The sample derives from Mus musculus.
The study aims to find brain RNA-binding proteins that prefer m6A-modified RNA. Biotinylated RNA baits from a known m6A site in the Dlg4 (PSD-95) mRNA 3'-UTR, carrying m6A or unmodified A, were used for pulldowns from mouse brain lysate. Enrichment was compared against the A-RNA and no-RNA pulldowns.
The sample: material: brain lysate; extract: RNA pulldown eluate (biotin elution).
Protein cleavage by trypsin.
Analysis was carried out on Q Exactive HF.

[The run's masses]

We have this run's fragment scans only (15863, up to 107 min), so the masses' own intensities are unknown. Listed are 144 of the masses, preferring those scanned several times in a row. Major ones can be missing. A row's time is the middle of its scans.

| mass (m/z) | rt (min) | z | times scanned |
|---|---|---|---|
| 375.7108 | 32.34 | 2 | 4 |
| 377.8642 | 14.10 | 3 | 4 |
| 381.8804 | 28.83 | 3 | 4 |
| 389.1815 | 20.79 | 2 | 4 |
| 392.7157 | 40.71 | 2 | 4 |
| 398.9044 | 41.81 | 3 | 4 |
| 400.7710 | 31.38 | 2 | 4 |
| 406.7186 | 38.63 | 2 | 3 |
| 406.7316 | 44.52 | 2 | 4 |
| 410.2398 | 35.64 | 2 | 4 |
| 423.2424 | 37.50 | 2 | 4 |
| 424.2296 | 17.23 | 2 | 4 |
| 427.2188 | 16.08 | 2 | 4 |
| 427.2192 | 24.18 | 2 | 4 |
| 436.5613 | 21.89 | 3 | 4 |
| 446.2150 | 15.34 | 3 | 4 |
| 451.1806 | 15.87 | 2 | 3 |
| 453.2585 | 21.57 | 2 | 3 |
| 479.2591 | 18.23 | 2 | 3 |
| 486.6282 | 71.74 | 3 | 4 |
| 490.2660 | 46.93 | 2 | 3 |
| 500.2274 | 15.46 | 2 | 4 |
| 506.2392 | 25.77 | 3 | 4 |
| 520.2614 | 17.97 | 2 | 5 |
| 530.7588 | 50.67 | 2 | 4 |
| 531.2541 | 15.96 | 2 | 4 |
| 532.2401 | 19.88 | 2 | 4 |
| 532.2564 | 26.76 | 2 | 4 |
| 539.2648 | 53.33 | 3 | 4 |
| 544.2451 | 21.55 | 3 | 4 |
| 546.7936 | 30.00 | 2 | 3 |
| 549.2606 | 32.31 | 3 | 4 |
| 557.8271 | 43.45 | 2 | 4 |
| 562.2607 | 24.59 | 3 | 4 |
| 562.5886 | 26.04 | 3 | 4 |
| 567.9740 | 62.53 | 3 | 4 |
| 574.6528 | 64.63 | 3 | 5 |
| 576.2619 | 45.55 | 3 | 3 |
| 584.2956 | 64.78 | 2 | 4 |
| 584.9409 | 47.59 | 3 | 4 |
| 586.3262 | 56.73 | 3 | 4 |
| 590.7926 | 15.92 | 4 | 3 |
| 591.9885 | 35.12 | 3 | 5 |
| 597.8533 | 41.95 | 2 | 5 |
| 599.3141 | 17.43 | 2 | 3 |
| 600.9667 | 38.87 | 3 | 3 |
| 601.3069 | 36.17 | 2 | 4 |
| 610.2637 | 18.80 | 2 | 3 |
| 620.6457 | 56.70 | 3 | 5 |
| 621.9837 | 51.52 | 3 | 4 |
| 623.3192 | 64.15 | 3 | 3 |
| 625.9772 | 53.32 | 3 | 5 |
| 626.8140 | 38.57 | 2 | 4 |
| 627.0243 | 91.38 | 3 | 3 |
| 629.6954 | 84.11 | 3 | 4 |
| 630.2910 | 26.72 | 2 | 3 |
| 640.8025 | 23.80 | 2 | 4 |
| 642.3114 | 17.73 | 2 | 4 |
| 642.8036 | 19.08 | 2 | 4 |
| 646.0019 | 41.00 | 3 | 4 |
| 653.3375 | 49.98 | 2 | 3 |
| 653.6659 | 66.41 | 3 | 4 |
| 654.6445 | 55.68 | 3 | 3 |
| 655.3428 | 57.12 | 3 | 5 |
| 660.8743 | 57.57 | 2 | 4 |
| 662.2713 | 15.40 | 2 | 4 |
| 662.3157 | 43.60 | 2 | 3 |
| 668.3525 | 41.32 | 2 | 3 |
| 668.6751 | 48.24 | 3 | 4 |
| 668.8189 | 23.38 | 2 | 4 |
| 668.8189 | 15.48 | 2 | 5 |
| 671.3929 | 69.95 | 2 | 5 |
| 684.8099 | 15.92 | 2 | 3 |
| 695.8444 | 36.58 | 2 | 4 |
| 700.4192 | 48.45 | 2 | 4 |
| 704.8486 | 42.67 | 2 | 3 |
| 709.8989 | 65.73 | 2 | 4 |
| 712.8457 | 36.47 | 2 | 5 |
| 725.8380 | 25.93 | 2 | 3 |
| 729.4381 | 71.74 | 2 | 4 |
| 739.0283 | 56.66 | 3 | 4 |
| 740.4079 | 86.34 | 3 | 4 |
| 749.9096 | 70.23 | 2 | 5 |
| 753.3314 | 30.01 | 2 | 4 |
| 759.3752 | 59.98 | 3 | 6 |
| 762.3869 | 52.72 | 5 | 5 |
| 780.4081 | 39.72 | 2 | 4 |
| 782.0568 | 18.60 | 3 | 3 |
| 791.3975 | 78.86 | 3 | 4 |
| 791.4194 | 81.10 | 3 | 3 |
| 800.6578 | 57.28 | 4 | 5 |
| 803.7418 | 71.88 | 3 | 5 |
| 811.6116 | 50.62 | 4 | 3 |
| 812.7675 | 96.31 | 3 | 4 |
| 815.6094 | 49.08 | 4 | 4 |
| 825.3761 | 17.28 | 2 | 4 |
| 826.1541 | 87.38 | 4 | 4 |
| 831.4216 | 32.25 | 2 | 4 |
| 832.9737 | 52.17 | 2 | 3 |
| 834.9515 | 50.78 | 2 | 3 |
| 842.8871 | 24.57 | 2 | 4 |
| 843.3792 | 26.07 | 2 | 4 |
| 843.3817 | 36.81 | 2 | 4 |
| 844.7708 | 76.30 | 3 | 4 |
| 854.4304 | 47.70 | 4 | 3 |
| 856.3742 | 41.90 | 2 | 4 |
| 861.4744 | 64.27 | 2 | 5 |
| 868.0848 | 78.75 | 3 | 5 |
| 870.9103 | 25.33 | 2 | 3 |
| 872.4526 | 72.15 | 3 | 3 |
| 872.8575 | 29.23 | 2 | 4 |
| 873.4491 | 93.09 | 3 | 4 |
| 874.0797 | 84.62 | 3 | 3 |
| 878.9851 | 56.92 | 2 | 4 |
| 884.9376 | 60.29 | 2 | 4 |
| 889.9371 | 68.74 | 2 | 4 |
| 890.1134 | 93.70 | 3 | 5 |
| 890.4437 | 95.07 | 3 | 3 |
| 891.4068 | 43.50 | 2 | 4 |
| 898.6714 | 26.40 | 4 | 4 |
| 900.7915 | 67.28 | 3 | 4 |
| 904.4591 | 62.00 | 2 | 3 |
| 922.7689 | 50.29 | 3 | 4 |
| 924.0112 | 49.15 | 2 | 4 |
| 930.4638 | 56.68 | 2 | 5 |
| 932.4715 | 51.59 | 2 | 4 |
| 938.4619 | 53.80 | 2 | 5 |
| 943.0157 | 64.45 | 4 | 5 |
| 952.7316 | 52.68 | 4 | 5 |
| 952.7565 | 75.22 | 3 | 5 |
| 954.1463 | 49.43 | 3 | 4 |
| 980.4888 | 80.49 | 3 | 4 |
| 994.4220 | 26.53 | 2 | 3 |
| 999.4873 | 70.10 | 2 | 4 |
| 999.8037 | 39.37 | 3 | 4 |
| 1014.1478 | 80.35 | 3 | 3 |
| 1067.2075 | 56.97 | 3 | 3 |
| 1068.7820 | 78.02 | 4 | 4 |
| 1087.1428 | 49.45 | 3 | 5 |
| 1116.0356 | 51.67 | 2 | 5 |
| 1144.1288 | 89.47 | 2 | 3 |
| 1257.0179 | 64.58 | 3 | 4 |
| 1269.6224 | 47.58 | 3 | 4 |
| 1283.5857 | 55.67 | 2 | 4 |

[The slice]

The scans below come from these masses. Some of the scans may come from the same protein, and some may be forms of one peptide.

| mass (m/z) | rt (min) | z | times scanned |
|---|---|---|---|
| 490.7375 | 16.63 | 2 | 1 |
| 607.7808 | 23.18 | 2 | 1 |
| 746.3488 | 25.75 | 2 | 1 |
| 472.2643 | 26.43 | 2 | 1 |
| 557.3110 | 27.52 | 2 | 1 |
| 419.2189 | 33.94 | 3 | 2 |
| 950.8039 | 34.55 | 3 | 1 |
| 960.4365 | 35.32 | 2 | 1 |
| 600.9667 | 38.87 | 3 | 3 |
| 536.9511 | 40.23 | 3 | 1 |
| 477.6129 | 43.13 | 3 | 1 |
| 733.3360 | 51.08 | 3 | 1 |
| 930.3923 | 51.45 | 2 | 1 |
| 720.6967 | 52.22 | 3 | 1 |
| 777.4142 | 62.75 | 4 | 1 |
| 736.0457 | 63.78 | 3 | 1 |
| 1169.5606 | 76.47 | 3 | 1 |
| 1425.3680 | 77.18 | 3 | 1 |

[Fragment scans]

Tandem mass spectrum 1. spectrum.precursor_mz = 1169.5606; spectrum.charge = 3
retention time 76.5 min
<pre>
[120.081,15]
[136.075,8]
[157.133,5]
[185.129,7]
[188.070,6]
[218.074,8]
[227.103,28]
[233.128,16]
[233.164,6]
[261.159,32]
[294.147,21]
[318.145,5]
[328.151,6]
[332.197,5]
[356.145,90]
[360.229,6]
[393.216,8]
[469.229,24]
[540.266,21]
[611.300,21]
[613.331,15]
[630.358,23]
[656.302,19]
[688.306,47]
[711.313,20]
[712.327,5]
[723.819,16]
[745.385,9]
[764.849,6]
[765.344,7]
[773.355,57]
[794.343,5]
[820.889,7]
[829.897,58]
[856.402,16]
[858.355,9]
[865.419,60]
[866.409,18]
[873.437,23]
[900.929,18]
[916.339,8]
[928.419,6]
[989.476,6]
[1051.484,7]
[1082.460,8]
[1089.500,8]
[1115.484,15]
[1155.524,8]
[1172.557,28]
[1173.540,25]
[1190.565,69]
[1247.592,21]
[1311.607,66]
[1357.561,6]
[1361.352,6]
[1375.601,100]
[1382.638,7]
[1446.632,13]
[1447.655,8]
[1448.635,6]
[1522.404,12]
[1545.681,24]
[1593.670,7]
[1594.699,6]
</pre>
Assignments:
120.081 → imm(F)
136.075 → imm(Y)
157.133 → int LA-CO
185.129 → int LA
227.103 → int PE
233.164 → a2
261.159 → b2
294.147 → y2
318.145 → int PYG
328.151 → int TPE
332.197 → int ALF
356.145 → int PEE
360.229 → b3
393.216 → y3
469.229 → int PEEL
540.266 → int PEELA
611.300 → int PEELAA
613.331 → b6-NH3
630.358 → b6
656.302 → y12-CH4SO 2+
688.306 → y12 2+
711.313 → y6
723.819 → y13 2+
745.385 → b7
858.355 → y7
873.437 → b9
1051.484 → y10-CH4SO
1089.500 → b11
1115.484 → y10
1172.557 → b12-H2O
1173.540 → b12-NH3
1190.565 → b12
1311.607 → y12-CH4SO
1375.601 → y12
1382.638 → y13-CH4SO
1446.632 → y13
1545.681 → b15
Peptide: IFVGNVDGADTTPEELAALFAPYGTVM(ox)SC(cam)AVM(ox)K, probability 90%
Source protein: RNA-binding protein 14 (Rbm14, Q8C2Q3)

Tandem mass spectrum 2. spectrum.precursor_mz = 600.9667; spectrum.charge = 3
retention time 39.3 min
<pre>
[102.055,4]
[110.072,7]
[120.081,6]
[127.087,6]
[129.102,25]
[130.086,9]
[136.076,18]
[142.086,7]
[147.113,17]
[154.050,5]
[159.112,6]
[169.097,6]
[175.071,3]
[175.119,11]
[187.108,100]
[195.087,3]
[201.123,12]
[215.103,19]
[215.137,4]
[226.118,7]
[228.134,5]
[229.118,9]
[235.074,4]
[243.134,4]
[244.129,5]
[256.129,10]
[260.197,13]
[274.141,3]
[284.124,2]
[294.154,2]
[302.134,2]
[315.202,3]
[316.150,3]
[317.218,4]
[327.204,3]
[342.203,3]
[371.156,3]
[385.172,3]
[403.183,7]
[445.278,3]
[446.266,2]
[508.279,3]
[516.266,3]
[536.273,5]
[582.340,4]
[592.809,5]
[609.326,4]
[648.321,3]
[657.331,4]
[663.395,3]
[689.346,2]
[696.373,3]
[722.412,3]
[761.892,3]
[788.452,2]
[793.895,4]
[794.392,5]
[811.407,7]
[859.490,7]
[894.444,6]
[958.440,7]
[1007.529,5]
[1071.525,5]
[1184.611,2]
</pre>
Assignments:
102.055 → imm(E)
110.072 → imm(H)
129.102 → y1-H2O
130.086 → y1-NH3
147.113 → y1
159.112 → y3 2+
175.071 → int SS
187.108 → a2
201.123 → int VE-CO
215.103 → b2
215.137 → int EL-CO
229.118 → int VE
243.134 → int EL
260.197 → y2
274.141 → a3
284.124 → b3-H2O
302.134 → b3
316.150 → int SVE
317.218 → y3
342.203 → int VEL
371.156 → b4-H2O
403.183 → int SSVE
445.278 → y4
582.340 → y5
592.809 → y10 2+
648.321 → y11-H2O 2+
657.331 → y11 2+
696.373 → y6
761.892 → y14-CH4SO 2+
793.895 → y14 2+
794.392 → y14 2+ isotope
811.407 → y7
894.444 → y8-CH4SO
958.440 → y8
1007.529 → y9-CH4SO
1071.525 → y9
1184.611 → y10
Peptide: DVSSVELLM(ox)N(deam)NHQGIK, probability 85%; alternatively DVSSVELLM(ox)NN(deam)HQGIK, probability 15%
Source protein: Spectrin beta chain, non-erythrocytic 1 (Sptbn1, Q62261)

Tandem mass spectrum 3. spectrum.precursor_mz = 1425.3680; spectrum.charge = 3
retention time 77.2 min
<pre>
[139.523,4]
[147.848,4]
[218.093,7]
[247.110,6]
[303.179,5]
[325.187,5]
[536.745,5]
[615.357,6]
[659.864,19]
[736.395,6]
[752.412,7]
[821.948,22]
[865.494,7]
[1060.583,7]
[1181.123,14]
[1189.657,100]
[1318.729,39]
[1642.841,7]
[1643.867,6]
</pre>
Assignments: nothing assigned
Peptide: no confident match

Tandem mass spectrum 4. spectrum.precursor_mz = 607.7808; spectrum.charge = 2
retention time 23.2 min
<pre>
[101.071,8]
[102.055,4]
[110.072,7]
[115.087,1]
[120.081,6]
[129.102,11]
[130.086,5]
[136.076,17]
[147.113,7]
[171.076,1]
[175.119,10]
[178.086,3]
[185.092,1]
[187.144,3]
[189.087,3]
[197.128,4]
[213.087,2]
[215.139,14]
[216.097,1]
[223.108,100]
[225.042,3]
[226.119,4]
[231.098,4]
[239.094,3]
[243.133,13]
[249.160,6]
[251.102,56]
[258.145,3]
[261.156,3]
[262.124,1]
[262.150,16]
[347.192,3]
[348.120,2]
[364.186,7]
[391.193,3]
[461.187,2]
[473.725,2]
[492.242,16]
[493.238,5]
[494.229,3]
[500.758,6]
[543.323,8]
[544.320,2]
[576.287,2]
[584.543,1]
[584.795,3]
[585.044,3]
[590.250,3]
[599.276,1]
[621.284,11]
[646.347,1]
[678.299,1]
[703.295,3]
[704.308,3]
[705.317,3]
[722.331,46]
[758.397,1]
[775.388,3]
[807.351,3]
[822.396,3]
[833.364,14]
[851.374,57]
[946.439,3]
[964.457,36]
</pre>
Assignments:
102.055 → imm(E)
136.076 → imm(Y)
175.119 → y1
213.087 → int ET-H2O
215.139 → int IE-CO
223.108 → a2
231.098 → int ET
243.133 → int IE
251.102 → b2
262.150 → y2
364.186 → b3
391.193 → y3
461.187 → int ETET
473.725 → y8-H2O 2+
492.242 → y4
621.284 → y5
722.331 → y6
833.364 → y7-H2O
851.374 → y7
946.439 → y8-H2O
964.457 → y8
Peptide: SYIETETESR, probability 99%
Source protein: Ankyrin-2 (Ank2, Q8C8R3)

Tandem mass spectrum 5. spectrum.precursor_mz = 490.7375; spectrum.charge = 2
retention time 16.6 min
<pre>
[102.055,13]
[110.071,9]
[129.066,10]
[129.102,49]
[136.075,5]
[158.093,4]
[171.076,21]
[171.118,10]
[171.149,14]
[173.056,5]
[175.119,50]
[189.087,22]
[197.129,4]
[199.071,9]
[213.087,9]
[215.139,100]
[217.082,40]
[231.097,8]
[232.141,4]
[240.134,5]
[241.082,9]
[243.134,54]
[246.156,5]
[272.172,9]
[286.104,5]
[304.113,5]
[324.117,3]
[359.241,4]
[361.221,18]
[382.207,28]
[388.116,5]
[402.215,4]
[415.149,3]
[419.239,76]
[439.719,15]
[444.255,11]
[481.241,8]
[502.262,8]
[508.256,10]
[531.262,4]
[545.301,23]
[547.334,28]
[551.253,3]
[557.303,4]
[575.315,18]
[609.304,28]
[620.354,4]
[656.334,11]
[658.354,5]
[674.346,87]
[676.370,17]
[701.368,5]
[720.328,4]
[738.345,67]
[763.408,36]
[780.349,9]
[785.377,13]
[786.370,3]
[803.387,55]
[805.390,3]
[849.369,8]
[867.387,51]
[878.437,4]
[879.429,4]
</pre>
Assignments:
102.055 → imm(E)
158.093 → y1-NH3
175.119 → y1
215.139 → a2
243.134 → b2
361.221 → y3
444.255 → y4-CH4SO
508.256 → y4
545.301 → y5-CH4SO
609.304 → y5
674.346 → y6-CH4SO
720.328 → y6-H2O
738.345 → y6
803.387 → y7-CH4SO
849.369 → y7-H2O
867.387 → y7
Peptide: IEETM(ox)SVR, probability 99%
Source protein: Ankyrin-2 (Ank2, Q8C8R3)
Probable second peptide in the scan: TDSEKPFR [z=2] - b2 217.082, b3 304.113, y3 419.239, y4 547.334, y6 763.408, y7 878.437

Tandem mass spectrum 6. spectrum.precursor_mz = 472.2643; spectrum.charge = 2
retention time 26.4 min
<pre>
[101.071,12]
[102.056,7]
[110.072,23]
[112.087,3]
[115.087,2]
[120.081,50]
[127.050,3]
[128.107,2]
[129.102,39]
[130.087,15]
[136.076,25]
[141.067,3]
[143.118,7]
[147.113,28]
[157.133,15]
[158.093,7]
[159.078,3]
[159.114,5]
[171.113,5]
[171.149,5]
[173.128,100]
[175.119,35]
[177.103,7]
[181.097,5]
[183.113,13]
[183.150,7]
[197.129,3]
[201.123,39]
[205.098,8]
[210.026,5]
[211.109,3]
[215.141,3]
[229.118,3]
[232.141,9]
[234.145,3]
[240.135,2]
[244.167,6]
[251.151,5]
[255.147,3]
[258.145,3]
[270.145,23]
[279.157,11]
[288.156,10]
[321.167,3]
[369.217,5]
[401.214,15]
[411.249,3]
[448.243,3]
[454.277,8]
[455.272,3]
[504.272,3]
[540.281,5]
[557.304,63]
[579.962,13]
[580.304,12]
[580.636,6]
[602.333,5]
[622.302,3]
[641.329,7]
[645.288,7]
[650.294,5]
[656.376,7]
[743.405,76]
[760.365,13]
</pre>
Assignments: nothing assigned
Peptide: no reliable match

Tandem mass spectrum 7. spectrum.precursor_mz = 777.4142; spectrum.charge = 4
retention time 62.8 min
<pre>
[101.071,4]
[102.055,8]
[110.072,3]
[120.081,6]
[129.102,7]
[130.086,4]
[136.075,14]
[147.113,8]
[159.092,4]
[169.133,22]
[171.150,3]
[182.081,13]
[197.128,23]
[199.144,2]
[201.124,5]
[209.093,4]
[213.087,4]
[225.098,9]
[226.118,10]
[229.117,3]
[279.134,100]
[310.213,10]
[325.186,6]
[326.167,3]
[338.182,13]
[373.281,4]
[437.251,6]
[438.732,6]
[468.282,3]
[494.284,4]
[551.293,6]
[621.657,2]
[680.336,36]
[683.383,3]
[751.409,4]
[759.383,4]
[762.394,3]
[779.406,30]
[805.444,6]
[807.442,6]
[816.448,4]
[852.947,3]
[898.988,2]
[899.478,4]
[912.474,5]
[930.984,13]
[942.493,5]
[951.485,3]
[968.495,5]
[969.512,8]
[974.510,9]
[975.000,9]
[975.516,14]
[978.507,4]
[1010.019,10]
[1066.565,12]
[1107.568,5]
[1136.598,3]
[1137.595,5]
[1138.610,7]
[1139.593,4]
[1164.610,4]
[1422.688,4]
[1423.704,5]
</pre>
Assignments:
101.071 → imm(Q)
102.055 → imm(E)
110.072 → imm(H)
129.102 → y1-H2O
130.086 → y1-NH3
147.113 → y1
225.098 → b2
310.213 → int PVL
338.182 → b3
373.281 → y3
437.251 → b4
438.732 → b8 2+
468.282 → int PVLAS
551.293 → b5
680.336 → b6
751.409 → a7
779.406 → b7
898.988 → y16-CH4SO 2+
930.984 → y16 2+
942.493 → b18-NH3 2+
1010.019 → y18 2+
1066.565 → y19 2+
1107.568 → y9
Peptide: SHLVNEVPVLASPDLLSEVSEM(ox)KQDLIK, probability 99%
Source protein: Ankyrin-2 (Ank2, Q8C8R3)

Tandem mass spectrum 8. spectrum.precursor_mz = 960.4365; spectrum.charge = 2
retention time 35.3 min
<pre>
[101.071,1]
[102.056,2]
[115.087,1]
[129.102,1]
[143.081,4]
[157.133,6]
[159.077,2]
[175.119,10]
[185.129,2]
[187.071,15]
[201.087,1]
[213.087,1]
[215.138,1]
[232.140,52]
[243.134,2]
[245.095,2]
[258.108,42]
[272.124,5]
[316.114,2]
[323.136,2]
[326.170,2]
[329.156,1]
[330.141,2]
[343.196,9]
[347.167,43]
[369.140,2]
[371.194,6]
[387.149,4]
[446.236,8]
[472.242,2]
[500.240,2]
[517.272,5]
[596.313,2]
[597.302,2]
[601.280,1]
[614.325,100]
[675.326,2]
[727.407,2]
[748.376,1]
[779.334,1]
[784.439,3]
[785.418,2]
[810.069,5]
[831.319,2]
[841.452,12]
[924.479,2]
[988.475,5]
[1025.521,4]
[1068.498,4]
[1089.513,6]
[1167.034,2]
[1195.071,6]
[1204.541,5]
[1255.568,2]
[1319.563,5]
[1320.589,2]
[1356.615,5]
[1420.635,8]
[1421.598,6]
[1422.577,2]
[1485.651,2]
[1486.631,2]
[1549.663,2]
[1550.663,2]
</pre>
Assignments:
102.056 → imm(E)
157.133 → int AI-CO
159.077 → a2
175.119 → y1
185.129 → int AI
187.071 → b2
201.087 → int EA
215.138 → int IE-CO
232.140 → y2
243.134 → int IE
258.108 → b3
272.124 → int VN(deam)G
329.156 → y3-H2O
330.141 → y3-NH3
343.196 → a4
347.167 → y3
371.194 → b4
446.236 → y4
472.242 → a5
500.240 → b5
517.272 → y5
597.302 → y6-NH3
601.280 → b6
614.325 → y6
727.407 → y7
841.452 → y9
1420.635 → y14
1549.663 → y15
1550.663 → y15 isotope
Peptide: GEAIETDDTM(ox)GGIPAVN(deam)GR, probability 99%
Source protein: Phosphatidylinositol 4-phosphate 5-kinase type-1 gamma (Pip5k1c, O70161)

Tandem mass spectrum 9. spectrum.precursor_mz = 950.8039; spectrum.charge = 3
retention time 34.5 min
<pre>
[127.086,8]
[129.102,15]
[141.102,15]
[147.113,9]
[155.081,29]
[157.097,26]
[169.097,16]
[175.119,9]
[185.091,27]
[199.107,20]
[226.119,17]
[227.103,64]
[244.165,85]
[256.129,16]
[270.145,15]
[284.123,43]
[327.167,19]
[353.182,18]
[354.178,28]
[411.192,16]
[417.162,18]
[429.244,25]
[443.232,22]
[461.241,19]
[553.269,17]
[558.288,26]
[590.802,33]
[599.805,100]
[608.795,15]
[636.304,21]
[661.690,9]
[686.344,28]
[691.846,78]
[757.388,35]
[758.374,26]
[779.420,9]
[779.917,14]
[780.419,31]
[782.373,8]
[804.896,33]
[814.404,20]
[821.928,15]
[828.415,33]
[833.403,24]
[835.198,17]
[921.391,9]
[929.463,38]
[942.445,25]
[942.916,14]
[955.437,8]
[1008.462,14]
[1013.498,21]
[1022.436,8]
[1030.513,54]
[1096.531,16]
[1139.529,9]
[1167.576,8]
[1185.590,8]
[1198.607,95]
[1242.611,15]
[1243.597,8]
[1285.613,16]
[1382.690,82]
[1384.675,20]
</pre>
Assignments:
127.086 → int PG-CO
129.102 → y1-H2O
141.102 → int PA-CO
147.113 → y1
155.081 → int PG
157.097 → int PS-CO
169.097 → int PA
185.091 → int PS
199.107 → int PE-CO
226.119 → int QP
227.103 → int PE
244.165 → y2
256.129 → int SPA
270.145 → int PAT
284.123 → int GPE
327.167 → int TAGP
353.182 → int PSPA
354.178 → int PGAQ
429.244 → y4
443.232 → b4-H2O
461.241 → b4
558.288 → b5
590.802 → y12-H2O 2+
599.805 → y12 2+
686.344 → b7
691.846 → y14 2+
757.388 → y7
804.896 → y16 2+
814.404 → b8
828.415 → y8
833.403 → y17 2+
929.463 → y9
1013.498 → b11
1030.513 → y10
1096.531 → b12-H2O
1167.576 → b13-H2O
1185.590 → b13
1198.607 → y12
1242.611 → b14
1285.613 → y13
1382.690 → y14
Peptide: LLSM(ox)PGAQGAATAGPEPSPATTAAQEGQPK, probability 99%
Source protein: Histone-lysine N-methyltransferase EHMT2 (Ehmt2, Q9Z148)

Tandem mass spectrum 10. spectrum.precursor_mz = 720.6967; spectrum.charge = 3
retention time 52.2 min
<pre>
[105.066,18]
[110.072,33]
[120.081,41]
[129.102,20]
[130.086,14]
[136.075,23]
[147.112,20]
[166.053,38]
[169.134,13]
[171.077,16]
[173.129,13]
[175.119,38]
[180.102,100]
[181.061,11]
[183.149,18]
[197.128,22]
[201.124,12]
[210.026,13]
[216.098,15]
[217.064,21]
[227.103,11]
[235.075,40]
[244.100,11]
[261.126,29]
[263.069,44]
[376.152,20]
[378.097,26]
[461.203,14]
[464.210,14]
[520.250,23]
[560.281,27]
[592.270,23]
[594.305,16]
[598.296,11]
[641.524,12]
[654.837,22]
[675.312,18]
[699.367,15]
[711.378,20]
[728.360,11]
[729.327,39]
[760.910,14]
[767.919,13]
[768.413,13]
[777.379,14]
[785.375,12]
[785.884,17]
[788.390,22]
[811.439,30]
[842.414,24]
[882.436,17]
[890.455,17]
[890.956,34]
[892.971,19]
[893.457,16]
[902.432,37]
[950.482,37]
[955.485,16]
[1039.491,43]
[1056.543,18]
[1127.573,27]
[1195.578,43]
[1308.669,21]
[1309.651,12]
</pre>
Assignments:
110.072 → imm(H)
136.075 → imm(Y)
175.119 → y1
197.128 → b2-CH4SO
261.126 → b2
376.152 → b3
520.250 → y8 2+
560.281 → y4
598.296 → y10 2+
654.837 → y11 2+
675.312 → y5
699.367 → prec-CH4SO 3+
711.378 → y12 2+
767.919 → y13 2+
788.390 → y6
811.439 → y14 2+
892.971 → y15 2+
902.432 → y7
950.482 → y16 2+
1039.491 → y8
1195.578 → y10
1308.669 → y11
Peptide: IM(ox)DYSLLLGVHNIDQQER, probability 99%
Source protein: Phosphatidylinositol 4-phosphate 5-kinase type-1 gamma (Pip5k1c, O70161)

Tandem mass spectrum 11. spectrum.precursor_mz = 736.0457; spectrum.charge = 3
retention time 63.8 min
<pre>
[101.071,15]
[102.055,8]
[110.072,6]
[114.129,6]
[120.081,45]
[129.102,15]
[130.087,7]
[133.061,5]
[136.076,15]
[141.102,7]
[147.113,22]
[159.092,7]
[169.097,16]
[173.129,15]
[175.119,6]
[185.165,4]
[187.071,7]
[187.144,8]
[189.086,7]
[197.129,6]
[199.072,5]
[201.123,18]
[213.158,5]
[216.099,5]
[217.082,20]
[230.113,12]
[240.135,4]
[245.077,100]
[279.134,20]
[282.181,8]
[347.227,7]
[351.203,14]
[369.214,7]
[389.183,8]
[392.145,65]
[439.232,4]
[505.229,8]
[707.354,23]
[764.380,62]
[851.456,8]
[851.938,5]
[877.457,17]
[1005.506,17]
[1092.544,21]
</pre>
Assignments:
101.071 → imm(Q)
102.055 → imm(E)
120.081 → imm(F)
129.102 → y1-H2O
130.087 → y1-NH3
141.102 → int PA-CO
147.113 → y1
169.097 → int PA
173.129 → int LS-CO
201.123 → int LS
216.099 → int QS
217.082 → a2
245.077 → b2
282.181 → int LPA
347.227 → y3
369.214 → int PALS
392.145 → b3
439.232 → y9 2+
505.229 → b4
707.354 → y7
764.380 → y8
851.456 → y18 2+
877.457 → y9
1005.506 → y11
1092.544 → y12
Peptide: DEFLPALSLQSGALGGSSESLK, probability 90%
Source protein: Ankyrin-2 (Ank2, Q8C8R3)

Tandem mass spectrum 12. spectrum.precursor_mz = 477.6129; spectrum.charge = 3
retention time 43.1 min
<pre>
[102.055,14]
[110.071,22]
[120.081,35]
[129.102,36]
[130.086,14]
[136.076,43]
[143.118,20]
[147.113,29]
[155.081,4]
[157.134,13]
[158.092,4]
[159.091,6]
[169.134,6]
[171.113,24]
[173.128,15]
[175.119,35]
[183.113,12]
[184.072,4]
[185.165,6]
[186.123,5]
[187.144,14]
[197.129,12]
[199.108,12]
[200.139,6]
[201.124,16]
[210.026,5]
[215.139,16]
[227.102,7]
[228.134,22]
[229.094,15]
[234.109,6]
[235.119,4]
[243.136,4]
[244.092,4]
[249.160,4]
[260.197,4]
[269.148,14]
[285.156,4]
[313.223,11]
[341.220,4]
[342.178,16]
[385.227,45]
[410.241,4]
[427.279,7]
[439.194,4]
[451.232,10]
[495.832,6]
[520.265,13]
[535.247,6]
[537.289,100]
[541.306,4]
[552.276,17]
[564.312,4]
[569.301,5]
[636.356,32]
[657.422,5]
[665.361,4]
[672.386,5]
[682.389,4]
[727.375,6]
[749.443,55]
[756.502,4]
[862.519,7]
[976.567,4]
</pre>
Assignments:
110.071 → imm(H)
143.118 → a2
158.092 → y1-NH3
169.134 → int VP-CO
171.113 → b2
175.119 → y1
197.129 → int VP
200.139 → a3
228.134 → b3
229.094 → int NN
235.119 → int PH
269.148 → y4 2+
285.156 → int GIN
313.223 → a4
341.220 → b4
342.178 → int INN
520.265 → y4-NH3
537.289 → y4
541.306 → a6
552.276 → b6-NH3
569.301 → b6
636.356 → y5
665.361 → b7-NH3
682.389 → b7
749.443 → y6
862.519 → y7
976.567 → y8
Peptide: LGGINNILVPHQR, probability 99%
Source protein: Protein argonaute-1 (Ago1, Q8CJG1) (or a close relative)

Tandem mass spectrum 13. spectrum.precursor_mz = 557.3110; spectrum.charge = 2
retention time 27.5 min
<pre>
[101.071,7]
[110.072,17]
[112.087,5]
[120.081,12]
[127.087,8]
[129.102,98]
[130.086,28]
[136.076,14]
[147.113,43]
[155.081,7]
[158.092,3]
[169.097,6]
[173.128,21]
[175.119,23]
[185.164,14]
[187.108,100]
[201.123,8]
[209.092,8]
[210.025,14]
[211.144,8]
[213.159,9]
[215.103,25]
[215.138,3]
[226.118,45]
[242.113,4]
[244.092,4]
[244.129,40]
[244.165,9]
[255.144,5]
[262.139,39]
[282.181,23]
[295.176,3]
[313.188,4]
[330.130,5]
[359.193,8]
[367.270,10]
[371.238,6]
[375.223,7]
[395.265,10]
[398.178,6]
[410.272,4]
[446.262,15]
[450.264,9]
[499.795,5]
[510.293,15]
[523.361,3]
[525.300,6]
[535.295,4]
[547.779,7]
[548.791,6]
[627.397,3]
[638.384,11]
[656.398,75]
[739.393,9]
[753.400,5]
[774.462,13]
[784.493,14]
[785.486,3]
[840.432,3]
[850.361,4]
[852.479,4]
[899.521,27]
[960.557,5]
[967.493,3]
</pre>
Assignments:
129.102 → y1-H2O
130.086 → y1-NH3
147.113 → y1
187.108 → a2
211.144 → int PL
215.103 → b2
244.129 → y2-H2O
262.139 → y2
282.181 → int PLA
330.130 → b3
375.223 → y3
395.265 → int PLAI
446.262 → y4
450.264 → y8 2+
499.795 → y9 2+
510.293 → int PLAID
548.791 → prec-NH3 2+
638.384 → y6-H2O
656.398 → y6
739.393 → b7
784.493 → y7
852.479 → b8
899.521 → y8
Peptide: DVDKPLAIDK, probability 99%
Source protein: Ankyrin-2 (Ank2, Q8C8R3)

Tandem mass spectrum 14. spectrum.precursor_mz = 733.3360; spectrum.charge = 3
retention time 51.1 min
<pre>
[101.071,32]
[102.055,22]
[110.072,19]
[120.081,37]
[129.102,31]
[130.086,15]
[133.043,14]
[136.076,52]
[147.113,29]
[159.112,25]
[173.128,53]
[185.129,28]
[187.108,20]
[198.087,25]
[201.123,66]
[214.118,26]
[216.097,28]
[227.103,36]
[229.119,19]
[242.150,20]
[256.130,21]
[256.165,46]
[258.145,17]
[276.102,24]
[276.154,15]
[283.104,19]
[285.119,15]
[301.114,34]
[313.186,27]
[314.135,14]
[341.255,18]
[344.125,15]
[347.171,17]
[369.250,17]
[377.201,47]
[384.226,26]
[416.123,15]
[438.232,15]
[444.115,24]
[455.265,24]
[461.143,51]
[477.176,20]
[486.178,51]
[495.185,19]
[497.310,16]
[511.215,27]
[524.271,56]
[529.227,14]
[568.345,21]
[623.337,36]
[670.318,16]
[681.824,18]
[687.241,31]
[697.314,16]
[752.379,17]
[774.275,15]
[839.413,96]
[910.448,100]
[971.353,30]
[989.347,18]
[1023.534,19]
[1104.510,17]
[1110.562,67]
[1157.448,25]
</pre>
Assignments:
101.071 → a1
102.055 → imm(E)
120.081 → imm(F)
129.102 → y1-H2O
130.086 → y1-NH3
133.043 → imm(C(cam))
147.113 → y1
159.112 → int SV-CO
173.128 → int SL-CO
185.129 → int LA
187.108 → int SV
201.123 → int SL
216.097 → a2
227.103 → int PE
229.119 → int EV
258.145 → y2-H2O
276.154 → y2
283.104 → b3-H2O
301.114 → b3
314.135 → int PES
377.201 → y3
444.115 → b4-NH3
461.143 → b4
524.271 → y4
529.227 → int PESQS
623.337 → y5
687.241 → b6
752.379 → y6
774.275 → b7
839.413 → y7
910.448 → y8
971.353 → b9-H2O
1023.534 → y9
1110.562 → y10
1157.448 → b11-H2O
Peptide: QDGC(cam)PESQSVSLASEVFTEK, probability 99%
Source protein: Ankyrin-2 (Ank2, Q8C8R3)

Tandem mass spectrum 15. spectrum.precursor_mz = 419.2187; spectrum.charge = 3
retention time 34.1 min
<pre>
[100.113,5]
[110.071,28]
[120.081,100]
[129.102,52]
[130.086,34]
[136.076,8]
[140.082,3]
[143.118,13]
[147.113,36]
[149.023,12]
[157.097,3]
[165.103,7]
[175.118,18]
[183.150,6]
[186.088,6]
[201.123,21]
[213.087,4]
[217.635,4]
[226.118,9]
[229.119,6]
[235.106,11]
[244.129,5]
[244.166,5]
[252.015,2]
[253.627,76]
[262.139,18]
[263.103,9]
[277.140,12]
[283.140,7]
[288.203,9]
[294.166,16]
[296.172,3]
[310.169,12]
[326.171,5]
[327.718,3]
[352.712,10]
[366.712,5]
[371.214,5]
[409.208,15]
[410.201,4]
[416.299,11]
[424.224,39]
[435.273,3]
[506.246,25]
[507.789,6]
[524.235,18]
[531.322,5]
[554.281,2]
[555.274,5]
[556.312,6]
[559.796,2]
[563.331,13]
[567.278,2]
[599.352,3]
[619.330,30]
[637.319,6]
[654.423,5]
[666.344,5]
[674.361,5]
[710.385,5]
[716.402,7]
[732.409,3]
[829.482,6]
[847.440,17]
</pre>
Assignments:
110.071 → imm(H)
120.081 → imm(F)
129.102 → y1-H2O
130.086 → y1-NH3
147.113 → y1
201.123 → int DL-CO
213.087 → int PD
229.119 → int DL
235.106 → int DF-CO
244.129 → y2-H2O
253.627 → b4 2+
262.139 → y2
263.103 → int DF
277.140 → b2-NH3
294.166 → b2
310.169 → b5 2+
326.171 → int PDL
366.712 → b6 2+
409.208 → y3
424.224 → b7 2+
506.246 → b4
524.235 → y4
554.281 → int PDLID
555.274 → b9 2+
559.796 → y9 2+
619.330 → b5
637.319 → y5
732.409 → b6
847.440 → b7
Peptide: HRPDLIDFDK, probability 99%
Source protein: Spectrin beta chain, non-erythrocytic 1 (Sptbn1, Q62261) (or a close relative)

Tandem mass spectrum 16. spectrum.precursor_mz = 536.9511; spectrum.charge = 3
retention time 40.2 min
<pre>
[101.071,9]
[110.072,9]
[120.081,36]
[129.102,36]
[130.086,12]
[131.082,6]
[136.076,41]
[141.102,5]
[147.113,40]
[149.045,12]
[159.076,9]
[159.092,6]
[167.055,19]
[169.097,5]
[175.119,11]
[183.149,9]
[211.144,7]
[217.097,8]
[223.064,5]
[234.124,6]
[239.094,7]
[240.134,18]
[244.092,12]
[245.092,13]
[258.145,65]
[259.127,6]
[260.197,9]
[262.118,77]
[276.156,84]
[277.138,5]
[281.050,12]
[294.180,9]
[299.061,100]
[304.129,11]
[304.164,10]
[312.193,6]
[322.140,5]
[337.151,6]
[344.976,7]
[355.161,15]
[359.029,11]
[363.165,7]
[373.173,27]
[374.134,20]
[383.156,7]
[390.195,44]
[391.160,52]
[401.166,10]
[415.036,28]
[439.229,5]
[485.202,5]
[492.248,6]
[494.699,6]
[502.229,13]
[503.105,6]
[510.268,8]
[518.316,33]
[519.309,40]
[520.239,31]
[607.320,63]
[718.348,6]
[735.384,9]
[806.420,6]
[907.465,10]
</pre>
Assignments:
101.071 → imm(Q)
131.082 → a2
136.076 → imm(Y)
159.076 → b2
175.119 → y1
304.129 → b3-H2O
304.164 → y5 2+
322.140 → b3
439.229 → y3
492.248 → b5
510.268 → y4
607.320 → y5
718.348 → y6-NH3
735.384 → y6
806.420 → y7
907.465 → y8
Peptide: ASYVAPLTAQPATYR, probability 99%
Source protein: RNA-binding protein 14 (Rbm14, Q8C2Q3)

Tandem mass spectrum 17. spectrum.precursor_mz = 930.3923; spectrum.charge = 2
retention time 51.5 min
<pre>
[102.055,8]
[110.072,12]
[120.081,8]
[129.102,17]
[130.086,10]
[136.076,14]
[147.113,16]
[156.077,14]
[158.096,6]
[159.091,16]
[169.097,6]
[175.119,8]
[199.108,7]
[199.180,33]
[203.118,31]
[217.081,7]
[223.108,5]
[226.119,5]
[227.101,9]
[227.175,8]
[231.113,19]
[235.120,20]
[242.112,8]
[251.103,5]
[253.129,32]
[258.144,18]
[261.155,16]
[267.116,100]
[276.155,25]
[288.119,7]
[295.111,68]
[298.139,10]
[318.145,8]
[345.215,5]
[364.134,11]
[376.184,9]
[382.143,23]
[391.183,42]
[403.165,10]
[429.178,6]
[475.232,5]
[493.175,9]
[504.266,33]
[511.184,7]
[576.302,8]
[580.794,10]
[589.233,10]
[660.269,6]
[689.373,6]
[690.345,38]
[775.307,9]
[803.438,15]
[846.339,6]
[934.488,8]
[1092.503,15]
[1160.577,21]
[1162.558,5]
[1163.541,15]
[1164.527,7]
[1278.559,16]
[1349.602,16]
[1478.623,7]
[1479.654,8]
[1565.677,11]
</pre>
Assignments:
102.055 → imm(E)
120.081 → imm(F)
129.102 → y1-H2O
130.086 → y1-NH3
147.113 → y1
159.091 → imm(W)
217.081 → int SE
231.113 → b2-CH4SO
258.144 → y2-H2O
267.116 → a2
276.155 → y2
288.119 → int SEA
295.111 → b2
318.145 → b3-CH4SO
364.134 → b3-H2O
382.143 → b3
391.183 → y3
403.165 → int C(cam)EL
493.175 → b4-H2O
504.266 → y4
511.184 → b4
690.345 → y5
1092.503 → y8
1163.541 → y9
1278.559 → y10
1349.602 → y11
1565.677 → y13
Peptide: M(ox)FSEADAC(cam)ELWIDEK, probability 99%
Source protein: Spectrin beta chain, non-erythrocytic 1 (Sptbn1, Q62261)

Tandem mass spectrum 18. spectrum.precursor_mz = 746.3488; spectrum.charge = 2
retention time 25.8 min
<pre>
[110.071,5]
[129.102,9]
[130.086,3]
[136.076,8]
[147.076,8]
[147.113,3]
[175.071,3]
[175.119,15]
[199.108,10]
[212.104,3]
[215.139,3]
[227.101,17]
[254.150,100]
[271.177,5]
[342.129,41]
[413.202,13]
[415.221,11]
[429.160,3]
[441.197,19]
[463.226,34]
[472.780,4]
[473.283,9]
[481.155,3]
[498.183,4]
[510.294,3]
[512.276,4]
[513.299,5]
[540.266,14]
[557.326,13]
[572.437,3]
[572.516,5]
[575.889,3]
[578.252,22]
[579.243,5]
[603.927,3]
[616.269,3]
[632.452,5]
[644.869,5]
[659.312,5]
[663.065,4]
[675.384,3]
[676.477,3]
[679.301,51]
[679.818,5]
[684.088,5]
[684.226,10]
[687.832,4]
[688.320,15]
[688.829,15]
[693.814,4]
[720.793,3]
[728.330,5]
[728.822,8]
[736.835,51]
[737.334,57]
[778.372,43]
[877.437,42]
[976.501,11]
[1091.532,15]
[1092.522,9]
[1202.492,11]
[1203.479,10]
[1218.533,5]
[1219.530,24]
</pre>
Assignments:
147.076 → a2
175.071 → b2
175.119 → y1
342.129 → int PED
415.221 → int VVTN(deam)
429.160 → int SPED
441.197 → int PEDV
463.226 → y4
498.183 → b5-H2O
540.266 → int PEDVV
578.252 → y5
659.312 → y12 2+
679.301 → y6
778.372 → y7
877.437 → y8
976.501 → y9
1091.532 → y10
Peptide: SSPEDVVVTN(deam)SSNR, probability 95%
Source protein: Ankyrin-2 (Ank2, Q8C8R3)

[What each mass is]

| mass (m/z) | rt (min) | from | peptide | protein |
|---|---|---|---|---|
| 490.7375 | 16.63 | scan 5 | IEETM(ox)SVR | Ank2 |
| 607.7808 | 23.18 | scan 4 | SYIETETESR | Ank2 |
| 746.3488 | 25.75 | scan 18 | SSPEDVVVTN(deam)SSNR | Ank2 |
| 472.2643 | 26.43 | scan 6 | not assigned | - |
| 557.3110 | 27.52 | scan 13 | DVDKPLAIDK | Ank2 |
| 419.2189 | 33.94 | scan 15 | HRPDLIDFDK | Sptbn1 (or a close relative) |
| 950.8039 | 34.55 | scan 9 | LLSM(ox)PGAQGAATAGPEPSPATTAAQEGQPK | Ehmt2 |
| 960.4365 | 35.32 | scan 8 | GEAIETDDTM(ox)GGIPAVN(deam)GR | Pip5k1c |
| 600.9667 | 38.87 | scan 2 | DVSSVELLM(ox)N(deam)NHQGIK (site uncertain) | Sptbn1 |
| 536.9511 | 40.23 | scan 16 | ASYVAPLTAQPATYR | Rbm14 |
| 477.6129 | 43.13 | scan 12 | LGGINNILVPHQR | Ago1 (or a close relative) |
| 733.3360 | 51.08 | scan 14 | QDGC(cam)PESQSVSLASEVFTEK | Ank2 |
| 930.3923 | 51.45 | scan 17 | M(ox)FSEADAC(cam)ELWIDEK | Sptbn1 |
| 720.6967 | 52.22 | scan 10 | IM(ox)DYSLLLGVHNIDQQER | Pip5k1c |
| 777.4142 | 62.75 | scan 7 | SHLVNEVPVLASPDLLSEVSEM(ox)KQDLIK | Ank2 |
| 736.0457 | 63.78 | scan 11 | DEFLPALSLQSGALGGSSESLK | Ank2 |
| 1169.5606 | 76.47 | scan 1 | IFVGNVDGADTTPEELAALFAPYGTVM(ox)SC(cam)AVM(ox)K | Rbm14 |
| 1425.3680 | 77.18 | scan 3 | not assigned | - |

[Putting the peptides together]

- Scans 1 and 16: 2 peptides of RNA-binding protein 14 (Rbm14, Q8C2Q3). These scans cover residues 3-35 and 224-238 of its 669 residues.
- Scans 2, 15 and 17: 3 peptides of Spectrin beta chain, non-erythrocytic 1 (Sptbn1, Q62261). These scans cover residues 215-224, 854-868 and 1942-1957 of its 2363 residues. 1 of the peptides could also come from a close relative.
- Scans 4, 5, 7, 11, 13, 14 and 18: 7 peptides of Ankyrin-2 (Ank2, Q8C8R3). These scans cover residues 1456-1483, 1944-1951, 2148-2169, 2286-2305, 2760-2769, 2923-2936 and 3362-3371 of its 3898 residues.
- Scans 8 and 10: 2 peptides of Phosphatidylinositol 4-phosphate 5-kinase type-1 gamma (Pip5k1c, O70161). These scans cover residues 314-331 and 368-386 of its 661 residues.